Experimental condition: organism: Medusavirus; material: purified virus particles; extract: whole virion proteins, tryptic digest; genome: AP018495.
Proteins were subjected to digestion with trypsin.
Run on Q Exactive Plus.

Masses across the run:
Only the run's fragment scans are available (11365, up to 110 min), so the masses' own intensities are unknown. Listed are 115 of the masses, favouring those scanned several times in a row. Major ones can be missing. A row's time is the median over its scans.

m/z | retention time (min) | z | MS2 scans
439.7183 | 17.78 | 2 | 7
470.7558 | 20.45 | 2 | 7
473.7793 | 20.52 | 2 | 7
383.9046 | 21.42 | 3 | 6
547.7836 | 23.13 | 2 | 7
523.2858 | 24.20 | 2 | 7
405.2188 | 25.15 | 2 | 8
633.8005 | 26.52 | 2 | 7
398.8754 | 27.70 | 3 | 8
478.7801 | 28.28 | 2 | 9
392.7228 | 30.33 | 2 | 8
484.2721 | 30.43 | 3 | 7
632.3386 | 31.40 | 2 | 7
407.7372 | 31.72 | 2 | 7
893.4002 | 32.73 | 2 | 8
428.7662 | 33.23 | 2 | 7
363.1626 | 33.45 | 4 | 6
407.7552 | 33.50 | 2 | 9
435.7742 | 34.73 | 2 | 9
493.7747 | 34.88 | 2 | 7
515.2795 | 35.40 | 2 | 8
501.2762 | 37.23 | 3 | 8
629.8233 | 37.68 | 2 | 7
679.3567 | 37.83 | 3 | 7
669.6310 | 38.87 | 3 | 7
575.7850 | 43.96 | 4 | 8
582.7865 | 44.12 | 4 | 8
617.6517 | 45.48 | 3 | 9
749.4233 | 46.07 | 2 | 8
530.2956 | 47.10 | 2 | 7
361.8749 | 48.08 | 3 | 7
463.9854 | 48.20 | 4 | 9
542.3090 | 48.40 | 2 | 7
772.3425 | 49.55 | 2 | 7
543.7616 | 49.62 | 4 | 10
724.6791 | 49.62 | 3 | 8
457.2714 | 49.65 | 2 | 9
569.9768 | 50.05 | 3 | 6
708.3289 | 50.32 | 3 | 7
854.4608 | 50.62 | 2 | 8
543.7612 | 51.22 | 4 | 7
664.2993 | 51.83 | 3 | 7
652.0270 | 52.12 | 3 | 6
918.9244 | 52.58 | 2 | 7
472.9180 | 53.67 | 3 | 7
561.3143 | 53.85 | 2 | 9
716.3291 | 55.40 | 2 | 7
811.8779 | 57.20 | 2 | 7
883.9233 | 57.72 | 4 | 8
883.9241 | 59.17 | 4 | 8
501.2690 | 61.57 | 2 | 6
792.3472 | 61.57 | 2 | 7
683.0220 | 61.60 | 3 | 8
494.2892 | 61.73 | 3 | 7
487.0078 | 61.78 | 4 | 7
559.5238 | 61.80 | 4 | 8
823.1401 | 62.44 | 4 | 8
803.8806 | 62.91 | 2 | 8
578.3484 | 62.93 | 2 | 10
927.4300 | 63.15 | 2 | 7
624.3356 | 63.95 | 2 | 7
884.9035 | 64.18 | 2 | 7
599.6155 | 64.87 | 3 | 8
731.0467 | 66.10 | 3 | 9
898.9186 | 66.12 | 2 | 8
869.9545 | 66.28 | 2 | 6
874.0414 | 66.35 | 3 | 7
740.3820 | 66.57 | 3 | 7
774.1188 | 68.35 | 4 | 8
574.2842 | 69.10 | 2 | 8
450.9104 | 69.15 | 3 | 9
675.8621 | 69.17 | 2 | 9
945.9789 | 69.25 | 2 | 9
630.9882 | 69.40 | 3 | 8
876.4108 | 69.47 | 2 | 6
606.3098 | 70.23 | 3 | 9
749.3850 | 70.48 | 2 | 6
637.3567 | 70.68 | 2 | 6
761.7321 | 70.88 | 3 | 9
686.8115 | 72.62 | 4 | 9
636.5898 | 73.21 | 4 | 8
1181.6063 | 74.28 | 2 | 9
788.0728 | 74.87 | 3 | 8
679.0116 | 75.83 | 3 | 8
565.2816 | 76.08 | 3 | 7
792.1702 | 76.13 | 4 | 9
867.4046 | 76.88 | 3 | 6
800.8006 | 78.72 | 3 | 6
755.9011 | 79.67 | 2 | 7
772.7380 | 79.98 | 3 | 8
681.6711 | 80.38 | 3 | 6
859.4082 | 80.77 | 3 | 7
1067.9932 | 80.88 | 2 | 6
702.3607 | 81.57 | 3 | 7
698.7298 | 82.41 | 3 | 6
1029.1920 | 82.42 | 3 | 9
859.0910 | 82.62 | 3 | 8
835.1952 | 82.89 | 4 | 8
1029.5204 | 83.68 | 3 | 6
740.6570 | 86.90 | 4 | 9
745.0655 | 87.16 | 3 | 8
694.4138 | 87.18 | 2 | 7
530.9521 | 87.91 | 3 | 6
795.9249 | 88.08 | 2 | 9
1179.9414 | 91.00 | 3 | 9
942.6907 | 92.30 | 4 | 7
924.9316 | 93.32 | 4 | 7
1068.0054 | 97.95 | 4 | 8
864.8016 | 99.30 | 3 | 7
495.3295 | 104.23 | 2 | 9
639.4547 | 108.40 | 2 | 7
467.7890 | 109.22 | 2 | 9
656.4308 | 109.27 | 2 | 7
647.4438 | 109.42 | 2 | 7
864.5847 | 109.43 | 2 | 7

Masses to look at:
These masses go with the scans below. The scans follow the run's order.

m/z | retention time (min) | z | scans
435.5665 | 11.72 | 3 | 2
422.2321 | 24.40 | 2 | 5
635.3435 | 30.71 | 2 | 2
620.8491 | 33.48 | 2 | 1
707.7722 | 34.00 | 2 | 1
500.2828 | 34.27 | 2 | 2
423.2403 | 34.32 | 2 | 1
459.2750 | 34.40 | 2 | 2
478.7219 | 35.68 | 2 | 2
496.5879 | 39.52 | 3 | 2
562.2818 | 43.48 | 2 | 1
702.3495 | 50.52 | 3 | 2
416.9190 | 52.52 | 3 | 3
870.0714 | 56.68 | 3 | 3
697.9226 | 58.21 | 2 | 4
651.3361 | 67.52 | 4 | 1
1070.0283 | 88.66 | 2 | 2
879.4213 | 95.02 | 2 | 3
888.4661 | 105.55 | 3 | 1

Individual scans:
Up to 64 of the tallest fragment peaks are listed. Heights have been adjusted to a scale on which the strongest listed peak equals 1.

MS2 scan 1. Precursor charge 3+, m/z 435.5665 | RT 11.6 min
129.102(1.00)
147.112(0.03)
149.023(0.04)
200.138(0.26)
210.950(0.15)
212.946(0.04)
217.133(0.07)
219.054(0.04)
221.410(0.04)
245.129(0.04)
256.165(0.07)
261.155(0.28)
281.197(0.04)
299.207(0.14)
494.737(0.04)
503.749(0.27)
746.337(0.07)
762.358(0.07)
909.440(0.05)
Interpreted peaks: 129.102 [y1-H2O], 147.112 [y1], 200.138 [b2], 217.133 [int PF-CO], 245.129 [int PF], 261.155 [y2], 281.197 [b3-H2O], 299.207 [b3], 494.737 [y8-H2O 2+], 503.749 [y8 2+], 746.337 [int PFKEED], 762.358 [y6], 909.440 [y7]
Assignment: AKVPFKEEDNK
Reliability: very strong, 99%

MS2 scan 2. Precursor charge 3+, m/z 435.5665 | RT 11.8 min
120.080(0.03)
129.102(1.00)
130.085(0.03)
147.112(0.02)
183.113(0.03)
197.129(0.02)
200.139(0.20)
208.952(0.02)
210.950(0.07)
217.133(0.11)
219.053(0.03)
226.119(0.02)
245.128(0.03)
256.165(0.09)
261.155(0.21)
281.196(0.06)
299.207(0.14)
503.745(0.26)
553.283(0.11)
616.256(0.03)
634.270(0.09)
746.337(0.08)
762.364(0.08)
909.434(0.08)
The same precursor as scan 1 and at about the same time. Shared peaks include that scan's b2, b3, y1, y2, y6, y7 and y8 2+.
Interpreted peaks: 120.080 [Imm-F], 129.102 [y1-H2O], 130.085 [y1-NH3], 147.112 [y1], 183.113 [b2-NH3], 197.129 [int VP], 200.139 [b2], 217.133 [int PF-CO], 245.128 [int PF], 261.155 [y2], 281.196 [b3-H2O], 299.207 [b3], 503.745 [y8 2+], 553.283 [y9 2+], 616.256 [y5-H2O], 634.270 [y5], 746.337 [int PFKEED], 762.364 [y6], 909.434 [y7]
Assignment: AKVPFKEEDNK
Reliability: very strong, 99%

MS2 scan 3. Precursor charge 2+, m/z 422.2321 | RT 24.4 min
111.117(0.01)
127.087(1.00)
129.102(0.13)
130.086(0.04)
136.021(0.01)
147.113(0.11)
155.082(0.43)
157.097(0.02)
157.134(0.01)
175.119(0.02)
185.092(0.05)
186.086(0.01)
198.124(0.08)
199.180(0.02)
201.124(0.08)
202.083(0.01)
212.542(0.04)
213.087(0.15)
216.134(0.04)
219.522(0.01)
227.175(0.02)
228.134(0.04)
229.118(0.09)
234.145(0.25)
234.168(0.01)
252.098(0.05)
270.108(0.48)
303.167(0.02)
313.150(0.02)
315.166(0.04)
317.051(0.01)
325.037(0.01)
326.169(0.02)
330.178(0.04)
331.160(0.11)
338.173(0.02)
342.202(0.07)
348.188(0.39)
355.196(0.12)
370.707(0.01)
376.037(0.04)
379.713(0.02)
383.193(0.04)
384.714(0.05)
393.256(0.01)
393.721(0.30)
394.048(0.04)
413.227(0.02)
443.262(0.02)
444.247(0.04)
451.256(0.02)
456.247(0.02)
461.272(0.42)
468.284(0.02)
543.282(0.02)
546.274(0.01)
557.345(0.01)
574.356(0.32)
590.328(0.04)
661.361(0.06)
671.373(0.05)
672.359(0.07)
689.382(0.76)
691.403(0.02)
Interpreted peaks: none
Assignment: no reliable match

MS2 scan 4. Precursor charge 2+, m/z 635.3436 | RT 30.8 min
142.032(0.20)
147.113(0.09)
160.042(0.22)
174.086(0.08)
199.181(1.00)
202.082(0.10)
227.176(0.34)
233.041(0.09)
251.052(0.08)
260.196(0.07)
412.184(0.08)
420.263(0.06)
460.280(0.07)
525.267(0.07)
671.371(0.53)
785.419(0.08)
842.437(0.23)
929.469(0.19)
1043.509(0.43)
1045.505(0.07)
Interpreted peaks: 147.113 [y1], 174.086 [int NS-CO], 199.181 [a2], 202.082 [int NS], 227.176 [b2], 260.196 [y2], 412.184 [int PNAE], 460.280 [y4], 525.267 [int PNAEL], 671.371 [y6], 785.419 [y7], 842.437 [y8], 929.469 [y9], 1043.509 [y10]
Assignment: LLNSGNPNAELK
Reliability: very strong, 99%

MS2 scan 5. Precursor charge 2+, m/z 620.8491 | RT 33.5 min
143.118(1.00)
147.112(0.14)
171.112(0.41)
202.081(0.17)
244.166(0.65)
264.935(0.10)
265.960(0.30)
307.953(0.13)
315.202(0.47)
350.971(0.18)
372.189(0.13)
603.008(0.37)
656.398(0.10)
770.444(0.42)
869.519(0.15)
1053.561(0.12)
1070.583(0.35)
Interpreted peaks: 143.118 [a2], 147.112 [y1], 171.112 [b2], 202.081 [int SN], 244.166 [y2], 315.202 [y3], 372.189 [b4], 656.398 [y6], 770.444 [y7], 869.519 [y8], 1053.561 [y10-NH3], 1070.583 [y10]
Assignment: AVSNVNEVIAPK
Reliability: very strong, 99%

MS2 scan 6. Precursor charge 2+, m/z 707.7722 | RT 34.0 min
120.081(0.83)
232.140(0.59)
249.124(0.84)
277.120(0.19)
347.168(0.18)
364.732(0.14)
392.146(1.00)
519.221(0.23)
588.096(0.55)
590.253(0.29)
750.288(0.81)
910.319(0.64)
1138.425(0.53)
Interpreted peaks: 120.081 [Imm-F], 232.140 [y2], 249.124 [a2], 277.120 [b2], 347.168 [y3], 392.146 [b3], 519.221 [y5], 590.253 [y6], 750.288 [y7], 910.319 [y8], 1138.425 [y10]
Assignment: FEDLC(+57.02)C(+57.02)AGDDGR
Reliability: very strong, 99%

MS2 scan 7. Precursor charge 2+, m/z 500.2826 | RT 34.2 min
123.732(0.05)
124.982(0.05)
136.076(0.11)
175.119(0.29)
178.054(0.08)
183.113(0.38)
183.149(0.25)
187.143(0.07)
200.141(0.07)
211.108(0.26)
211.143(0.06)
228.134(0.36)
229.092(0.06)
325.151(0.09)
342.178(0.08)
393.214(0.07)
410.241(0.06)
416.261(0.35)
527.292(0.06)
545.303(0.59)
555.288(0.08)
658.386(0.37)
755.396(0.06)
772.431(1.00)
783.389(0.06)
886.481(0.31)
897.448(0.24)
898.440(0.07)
Interpreted peaks: 175.119 [y1], 200.141 [a2], 211.108 [b2-NH3], 228.134 [b2], 229.092 [int NN], 325.151 [b3-NH3], 342.178 [b3], 416.261 [y3], 527.292 [y4-H2O], 545.303 [y4], 658.386 [y5], 772.431 [y6], 886.481 [y7]
Assignment: LNNLEQLR
Reliability: very strong, 99%

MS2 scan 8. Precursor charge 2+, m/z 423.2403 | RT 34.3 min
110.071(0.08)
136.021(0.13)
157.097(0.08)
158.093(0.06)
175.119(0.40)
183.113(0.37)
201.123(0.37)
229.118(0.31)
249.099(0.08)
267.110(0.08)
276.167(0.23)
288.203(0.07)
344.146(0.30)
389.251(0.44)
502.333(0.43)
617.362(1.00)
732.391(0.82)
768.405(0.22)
Interpreted peaks: 158.093 [y1-NH3], 175.119 [y1], 201.123 [a2], 229.118 [b2], 276.167 [y2], 344.146 [b3], 389.251 [y3], 502.333 [y4], 617.362 [y5], 732.391 [y6]
Assignment: LDDLITR
Reliability: very strong, 98%

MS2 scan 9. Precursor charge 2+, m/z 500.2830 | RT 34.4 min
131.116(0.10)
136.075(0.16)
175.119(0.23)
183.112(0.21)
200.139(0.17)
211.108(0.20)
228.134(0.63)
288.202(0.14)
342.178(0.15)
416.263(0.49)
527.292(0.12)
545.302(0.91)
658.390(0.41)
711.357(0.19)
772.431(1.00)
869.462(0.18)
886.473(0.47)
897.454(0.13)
The same precursor as scan 7 and at about the same time. Recurring here: that scan's b2, b3, y1, y3, y4, y5, y6 and y7.
Interpreted peaks: 175.119 [y1], 200.139 [a2], 211.108 [b2-NH3], 228.134 [b2], 288.202 [y2], 342.178 [b3], 416.263 [y3], 527.292 [y4-H2O], 545.302 [y4], 658.390 [y5], 772.431 [y6], 886.473 [y7]
Assignment: LNNLEQLR
Reliability: very strong, 99%

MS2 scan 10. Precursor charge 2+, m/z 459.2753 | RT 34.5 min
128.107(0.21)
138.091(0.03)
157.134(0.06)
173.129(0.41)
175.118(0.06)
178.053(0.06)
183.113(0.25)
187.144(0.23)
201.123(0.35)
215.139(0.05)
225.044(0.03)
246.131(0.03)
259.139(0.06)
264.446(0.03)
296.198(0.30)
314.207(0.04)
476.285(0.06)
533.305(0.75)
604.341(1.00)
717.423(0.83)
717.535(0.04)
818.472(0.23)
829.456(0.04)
Interpreted peaks: 173.129 [a2], 175.118 [y1], 183.113 [b2-H2O], 187.144 [int TL-CO], 201.123 [b2], 215.139 [int TL], 259.139 [y2-NH3], 296.198 [b3-H2O], 314.207 [b3], 476.285 [y4], 533.305 [y5], 604.341 [y6], 717.423 [y7], 818.472 [y8]
Assignment: VTLAGSLTR
Reliability: very strong, 99%

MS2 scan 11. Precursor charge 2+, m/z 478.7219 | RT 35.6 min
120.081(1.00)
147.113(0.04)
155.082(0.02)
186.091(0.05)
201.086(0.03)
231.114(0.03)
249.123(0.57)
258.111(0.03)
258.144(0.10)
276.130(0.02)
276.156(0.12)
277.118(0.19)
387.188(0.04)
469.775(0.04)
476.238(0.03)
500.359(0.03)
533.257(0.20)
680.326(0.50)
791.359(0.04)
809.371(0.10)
Interpreted peaks: 120.081 [Imm-F], 147.113 [y1], 201.086 [int AE], 249.123 [a2], 258.111 [int GAE], 258.144 [y2-H2O], 276.156 [y2], 277.118 [b2], 387.188 [y3-H2O], 476.238 [y4], 533.257 [y5], 680.326 [y6], 791.359 [y7-H2O], 809.371 [y7]
Assignment: FEFGAEEK
Reliability: strong, 95%

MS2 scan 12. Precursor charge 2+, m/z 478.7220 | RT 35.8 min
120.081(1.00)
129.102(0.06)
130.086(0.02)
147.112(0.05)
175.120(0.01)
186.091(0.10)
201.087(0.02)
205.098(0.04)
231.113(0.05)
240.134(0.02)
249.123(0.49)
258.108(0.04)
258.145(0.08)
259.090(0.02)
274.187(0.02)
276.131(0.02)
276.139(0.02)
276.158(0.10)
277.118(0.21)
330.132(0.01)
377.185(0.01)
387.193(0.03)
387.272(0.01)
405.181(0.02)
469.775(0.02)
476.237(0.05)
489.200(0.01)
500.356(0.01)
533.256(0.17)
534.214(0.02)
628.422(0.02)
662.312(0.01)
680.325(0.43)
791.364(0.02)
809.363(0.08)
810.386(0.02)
The same precursor as scan 11 and at about the same time. Shared peaks include scan 11's b2, y1, y2, y4, y5, y6 and y7.
Interpreted peaks: 120.081 [Imm-F], 129.102 [y1-H2O], 130.086 [y1-NH3], 147.112 [y1], 201.087 [int AE], 205.098 [int FG], 249.123 [a2], 258.108 [int GAE], 258.145 [y2-H2O], 259.090 [int EE], 276.158 [y2], 277.118 [b2], 330.132 [int AEE], 387.193 [y3-H2O], 405.181 [y7 2+], 476.237 [y4], 533.256 [y5], 662.312 [y6-H2O], 680.325 [y6], 791.364 [y7-H2O], 809.363 [y7]
Assignment: FEFGAEEK
Reliability: very strong, 99%

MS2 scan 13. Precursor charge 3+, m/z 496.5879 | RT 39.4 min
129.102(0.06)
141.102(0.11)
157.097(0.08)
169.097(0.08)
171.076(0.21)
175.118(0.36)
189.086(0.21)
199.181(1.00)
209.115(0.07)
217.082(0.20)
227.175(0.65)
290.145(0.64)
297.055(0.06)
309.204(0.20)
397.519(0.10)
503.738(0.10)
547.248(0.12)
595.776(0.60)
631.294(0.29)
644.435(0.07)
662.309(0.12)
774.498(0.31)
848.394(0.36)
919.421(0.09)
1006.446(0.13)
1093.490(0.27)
Interpreted peaks: 141.102 [int AP-CO], 169.097 [int AP], 175.118 [y1], 199.181 [a2], 227.175 [b2], 290.145 [y2], 397.519 [y10 3+], 503.738 [y8 2+], 547.248 [y9 2+], 595.776 [y10 2+], 631.294 [y11 2+], 662.309 [y5], 848.394 [y6], 919.421 [y7], 1093.490 [y9]
Assignment: LLAPSSAWEKDDR
Reliability: very strong, 99%

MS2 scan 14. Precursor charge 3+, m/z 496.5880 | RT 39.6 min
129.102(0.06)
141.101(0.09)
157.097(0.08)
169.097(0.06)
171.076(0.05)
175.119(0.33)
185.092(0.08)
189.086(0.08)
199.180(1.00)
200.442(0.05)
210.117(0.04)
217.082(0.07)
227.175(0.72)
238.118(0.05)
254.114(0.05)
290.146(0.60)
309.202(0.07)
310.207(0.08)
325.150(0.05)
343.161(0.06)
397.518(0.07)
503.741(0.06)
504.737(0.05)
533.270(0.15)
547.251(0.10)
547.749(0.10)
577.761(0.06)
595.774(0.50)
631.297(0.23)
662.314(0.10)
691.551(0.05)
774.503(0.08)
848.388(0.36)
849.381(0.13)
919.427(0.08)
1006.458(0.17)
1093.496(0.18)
The same precursor as scan 13 and at about the same time. The peaks in common include that scan's y6, y7, y8 2+, y9, y9 2+, y10 2+, y10 3+ and y11 2+.
Interpreted peaks: 141.101 [int AP-CO], 157.097 [int PS-CO], 169.097 [int AP], 175.119 [y1], 185.092 [int PS], 199.180 [a2], 227.175 [b2], 290.146 [y2], 343.161 [int APSS], 397.518 [y10 3+], 503.741 [y8 2+], 533.270 [y4], 547.251 [y9 2+], 547.749 [y9 2+ isotope], 595.774 [y10 2+], 631.297 [y11 2+], 662.314 [y5], 848.388 [y6], 919.427 [y7], 1006.458 [y8], 1093.496 [y9]
Assignment: LLAPSSAWEKDDR
Reliability: very strong, 99%

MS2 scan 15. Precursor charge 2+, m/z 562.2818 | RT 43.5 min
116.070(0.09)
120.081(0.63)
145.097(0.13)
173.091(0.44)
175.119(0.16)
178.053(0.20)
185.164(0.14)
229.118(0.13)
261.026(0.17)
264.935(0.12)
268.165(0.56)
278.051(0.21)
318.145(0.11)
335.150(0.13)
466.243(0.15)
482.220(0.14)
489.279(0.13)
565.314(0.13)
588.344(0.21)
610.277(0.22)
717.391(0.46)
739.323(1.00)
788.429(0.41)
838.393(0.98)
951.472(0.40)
Interpreted peaks: 120.081 [Imm-F], 145.097 [a2], 173.091 [b2], 175.119 [y1], 229.118 [int VE], 268.165 [b3-H2O], 335.150 [y2], 482.220 [y3], 610.277 [y4], 739.323 [y5], 838.393 [y6], 951.472 [y7]
Assignment: ATIVEQFC(+57.02)R
Reliability: very strong, 99%

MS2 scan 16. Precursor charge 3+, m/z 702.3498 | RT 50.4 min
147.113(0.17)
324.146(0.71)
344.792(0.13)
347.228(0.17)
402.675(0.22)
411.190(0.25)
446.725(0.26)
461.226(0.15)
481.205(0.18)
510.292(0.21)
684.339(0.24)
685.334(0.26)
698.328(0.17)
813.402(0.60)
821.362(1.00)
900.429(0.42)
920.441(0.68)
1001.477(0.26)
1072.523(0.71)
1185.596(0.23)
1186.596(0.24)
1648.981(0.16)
Interpreted peaks: 147.113 [y1], 324.146 [b2], 347.228 [y3], 402.675 [b7-NH3 2+], 411.190 [b7 2+], 510.292 [y4], 813.402 [y7], 821.362 [b7], 900.429 [y8], 920.441 [b8], 1001.477 [y9], 1072.523 [y10], 1185.596 [y11], 1186.596 [y11 isotope]
Assignment: WHPTANNVLATSSTDYTVK
Reliability: very strong, 99%

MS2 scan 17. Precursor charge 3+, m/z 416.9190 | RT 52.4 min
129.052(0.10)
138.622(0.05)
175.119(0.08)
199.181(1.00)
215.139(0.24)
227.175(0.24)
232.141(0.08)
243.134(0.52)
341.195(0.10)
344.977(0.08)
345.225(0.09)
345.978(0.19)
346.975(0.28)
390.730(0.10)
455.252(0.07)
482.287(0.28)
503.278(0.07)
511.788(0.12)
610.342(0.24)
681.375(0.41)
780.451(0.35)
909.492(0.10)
Interpreted peaks: 175.119 [y1], 199.181 [a2], 215.139 [int LE-CO], 227.175 [b2], 232.141 [y2], 243.134 [int LE], 341.195 [y6 2+], 345.225 [y3], 390.730 [y7 2+], 455.252 [y8 2+], 482.287 [y4], 503.278 [y9-NH3 2+], 511.788 [y9 2+], 610.342 [y5], 681.375 [y6], 780.451 [y7], 909.492 [y8]
Assignment: LILEVAQHLGR
Reliability: very strong, 99%

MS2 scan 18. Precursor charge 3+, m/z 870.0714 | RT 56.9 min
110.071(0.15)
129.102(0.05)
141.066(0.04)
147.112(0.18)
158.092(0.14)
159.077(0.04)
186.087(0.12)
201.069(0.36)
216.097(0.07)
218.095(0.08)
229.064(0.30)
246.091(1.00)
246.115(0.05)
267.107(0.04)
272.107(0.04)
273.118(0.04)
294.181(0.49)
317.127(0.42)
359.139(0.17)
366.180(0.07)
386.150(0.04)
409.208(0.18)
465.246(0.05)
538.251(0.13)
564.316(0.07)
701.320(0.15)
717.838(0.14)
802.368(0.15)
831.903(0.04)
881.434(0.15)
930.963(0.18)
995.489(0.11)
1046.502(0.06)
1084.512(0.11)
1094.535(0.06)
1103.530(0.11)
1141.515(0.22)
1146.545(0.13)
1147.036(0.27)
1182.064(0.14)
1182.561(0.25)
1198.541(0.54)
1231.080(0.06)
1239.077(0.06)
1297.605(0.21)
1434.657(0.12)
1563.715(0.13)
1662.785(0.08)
Interpreted peaks: 110.071 [Imm-H], 129.102 [y1-H2O], 141.066 [int AS-H2O], 147.112 [y1], 158.092 [int NA-CO], 159.077 [int AS], 186.087 [int NA], 216.097 [int NT], 218.095 [a2], 229.064 [b2-NH3], 246.091 [b2], 267.107 [int EH], 273.118 [int NAS], 294.181 [y2], 317.127 [b3], 366.180 [int VEH], 386.150 [b4-H2O], 409.208 [y3], 465.246 [int VVEH], 538.251 [y4], 701.320 [y5], 717.838 [y13 2+], 802.368 [y6], 831.903 [y15 2+], 881.434 [y16 2+], 930.963 [y17 2+], 995.489 [y18 2+], 1084.512 [y9], 1094.535 [y20-NH3 2+], 1141.515 [y10], 1146.545 [y21 2+], 1182.064 [y22 2+], 1182.561 [y22 2+ isotope], 1198.541 [y11], 1239.077 [y23 2+], 1297.605 [y12], 1434.657 [y13], 1563.715 [y14], 1662.785 [y15]
Assignment: MNASNTEVVVEHVGGPNATYEDFK
Reliability: very strong, 99%

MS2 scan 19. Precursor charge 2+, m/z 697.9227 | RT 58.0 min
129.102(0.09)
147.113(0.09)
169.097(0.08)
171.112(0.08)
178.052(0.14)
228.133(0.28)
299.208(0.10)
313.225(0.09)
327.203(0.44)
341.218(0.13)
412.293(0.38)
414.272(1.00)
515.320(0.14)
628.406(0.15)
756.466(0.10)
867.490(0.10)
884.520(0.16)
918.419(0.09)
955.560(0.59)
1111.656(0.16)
Interpreted peaks: 129.102 [y1-H2O], 147.113 [y1], 169.097 [int PA], 171.112 [b2], 228.133 [int GLG], 299.208 [y3-H2O], 313.225 [a4], 327.203 [int GLGV], 341.218 [b4], 414.272 [y4], 515.320 [y5], 628.406 [y6], 756.466 [y7], 867.490 [y8-NH3], 884.520 [y8], 955.560 [y9], 1111.656 [y11]
Assignment: LGLGVAQQLTPAVK
Reliability: very strong, 99%

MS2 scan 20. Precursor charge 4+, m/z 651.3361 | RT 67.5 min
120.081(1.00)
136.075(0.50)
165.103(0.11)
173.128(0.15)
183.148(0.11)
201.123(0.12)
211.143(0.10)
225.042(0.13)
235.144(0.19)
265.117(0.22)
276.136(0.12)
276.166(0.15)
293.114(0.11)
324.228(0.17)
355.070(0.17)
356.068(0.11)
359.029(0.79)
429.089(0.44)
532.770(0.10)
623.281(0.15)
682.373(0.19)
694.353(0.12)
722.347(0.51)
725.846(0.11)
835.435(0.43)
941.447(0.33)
Interpreted peaks: 120.081 [Imm-F], 183.148 [int PI-CO], 211.143 [int PI], 276.136 [int FQ], 276.166 [y2], 324.228 [int PIL], 623.281 [b6], 682.373 [y12 2+], 694.353 [a7], 722.347 [b7], 835.435 [b8], 941.447 [y8]
Assignment: AAHVDEVLFQEPILVVNHDAETR
Reliability: strong, 90%

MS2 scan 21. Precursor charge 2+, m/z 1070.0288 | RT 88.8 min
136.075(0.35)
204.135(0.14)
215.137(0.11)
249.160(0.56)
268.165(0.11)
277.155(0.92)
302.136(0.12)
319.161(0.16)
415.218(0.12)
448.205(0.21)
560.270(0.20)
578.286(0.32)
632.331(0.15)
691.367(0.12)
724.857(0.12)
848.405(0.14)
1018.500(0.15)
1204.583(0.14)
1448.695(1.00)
Interpreted peaks: 136.075 [Imm-Y], 204.135 [y2], 249.160 [a2], 277.155 [b2], 302.136 [y3-NH3], 319.161 [y3], 415.218 [int LTAE], 448.205 [y4], 632.331 [y6], 691.367 [b6], 724.857 [y14 2+], 848.405 [y8], 1018.500 [y10], 1204.583 [y12], 1448.695 [y14]
Assignment: LYLTAEPFADGLSEAIEDGK
Reliability: strong, 90%

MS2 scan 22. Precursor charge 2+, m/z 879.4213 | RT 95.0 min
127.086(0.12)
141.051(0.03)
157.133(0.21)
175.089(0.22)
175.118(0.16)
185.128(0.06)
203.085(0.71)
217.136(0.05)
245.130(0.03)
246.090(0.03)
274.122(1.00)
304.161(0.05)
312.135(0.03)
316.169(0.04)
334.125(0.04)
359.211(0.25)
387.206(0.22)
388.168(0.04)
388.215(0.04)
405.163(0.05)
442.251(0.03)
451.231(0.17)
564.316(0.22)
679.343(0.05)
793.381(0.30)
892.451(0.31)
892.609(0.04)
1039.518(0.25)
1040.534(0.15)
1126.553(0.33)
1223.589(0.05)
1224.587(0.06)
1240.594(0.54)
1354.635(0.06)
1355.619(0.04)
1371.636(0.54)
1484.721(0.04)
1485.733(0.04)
Interpreted peaks: 157.133 [int AI-CO], 175.089 [a2], 175.118 [y1], 185.128 [int AI], 203.085 [b2], 217.136 [int IM-CO], 245.130 [int IM], 246.090 [int MN], 274.122 [b3], 304.161 [y2], 316.169 [int MAI], 359.211 [a4], 387.206 [b4], 451.231 [y3], 564.316 [y4], 679.343 [y5], 793.381 [y6], 892.451 [y7], 1039.518 [y8], 1126.553 [y9], 1240.594 [y10], 1371.636 [y11], 1484.721 [y12], 1485.733 [y12 isotope]
Assignment: AMAIMNSFVNDIFER
Reliability: very strong, 99%

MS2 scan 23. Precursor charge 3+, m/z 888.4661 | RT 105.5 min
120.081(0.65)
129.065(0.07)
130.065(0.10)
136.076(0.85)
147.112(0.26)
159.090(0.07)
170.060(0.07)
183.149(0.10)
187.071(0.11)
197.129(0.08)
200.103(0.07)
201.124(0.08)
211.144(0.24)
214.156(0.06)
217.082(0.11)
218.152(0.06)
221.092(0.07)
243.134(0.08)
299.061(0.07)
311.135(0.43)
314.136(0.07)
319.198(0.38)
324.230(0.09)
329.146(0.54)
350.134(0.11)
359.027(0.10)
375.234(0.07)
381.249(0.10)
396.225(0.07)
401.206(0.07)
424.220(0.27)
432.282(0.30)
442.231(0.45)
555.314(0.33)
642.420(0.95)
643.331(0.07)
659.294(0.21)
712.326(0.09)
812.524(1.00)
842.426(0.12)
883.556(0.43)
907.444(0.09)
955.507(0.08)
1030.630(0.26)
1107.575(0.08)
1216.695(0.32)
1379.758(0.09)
Interpreted peaks: 120.081 [Imm-F], 129.065 [int AG], 136.076 [Imm-Y], 147.112 [y1], 183.149 [int LP-CO], 187.071 [int AD], 200.103 [int AQ], 201.124 [y2-NH3], 211.144 [int LP], 218.152 [y2], 221.092 [int YG], 243.134 [int IE], 311.135 [b3-H2O], 319.198 [y3], 324.230 [int LPI], 329.146 [b3], 350.134 [int YGE], 381.249 [int GLPI], 401.206 [int ITAD], 424.220 [b4-H2O], 432.282 [y4], 442.231 [b4], 555.314 [b5], 642.420 [y6], 812.524 [y8], 842.426 [b8], 883.556 [y9], 955.507 [b9], 1030.630 [y10], 1216.695 [y12], 1379.758 [y13]
Assignment: EAQLITADIEEAYGEFAGLPIITAK
Reliability: very strong, 99%

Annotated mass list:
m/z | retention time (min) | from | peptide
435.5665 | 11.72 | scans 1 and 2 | AKVPFKEEDNK
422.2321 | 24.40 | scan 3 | not assigned
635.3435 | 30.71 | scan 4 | LLNSGNPNAELK
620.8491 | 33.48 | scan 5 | AVSNVNEVIAPK
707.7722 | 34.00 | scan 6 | FEDLC(+57.02)C(+57.02)AGDDGR
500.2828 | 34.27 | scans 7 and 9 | LNNLEQLR
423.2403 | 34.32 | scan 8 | LDDLITR
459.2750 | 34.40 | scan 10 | VTLAGSLTR
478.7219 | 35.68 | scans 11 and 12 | FEFGAEEK
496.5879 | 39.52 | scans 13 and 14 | LLAPSSAWEKDDR
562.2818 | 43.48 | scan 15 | ATIVEQFC(+57.02)R
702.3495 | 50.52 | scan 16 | WHPTANNVLATSSTDYTVK
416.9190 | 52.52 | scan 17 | LILEVAQHLGR
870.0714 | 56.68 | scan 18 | MNASNTEVVVEHVGGPNATYEDFK
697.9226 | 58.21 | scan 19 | LGLGVAQQLTPAVK
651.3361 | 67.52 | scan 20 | AAHVDEVLFQEPILVVNHDAETR
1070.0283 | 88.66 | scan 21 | LYLTAEPFADGLSEAIEDGK
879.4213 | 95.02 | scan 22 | AMAIMNSFVNDIFER
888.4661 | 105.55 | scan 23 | EAQLITADIEEAYGEFAGLPIITAK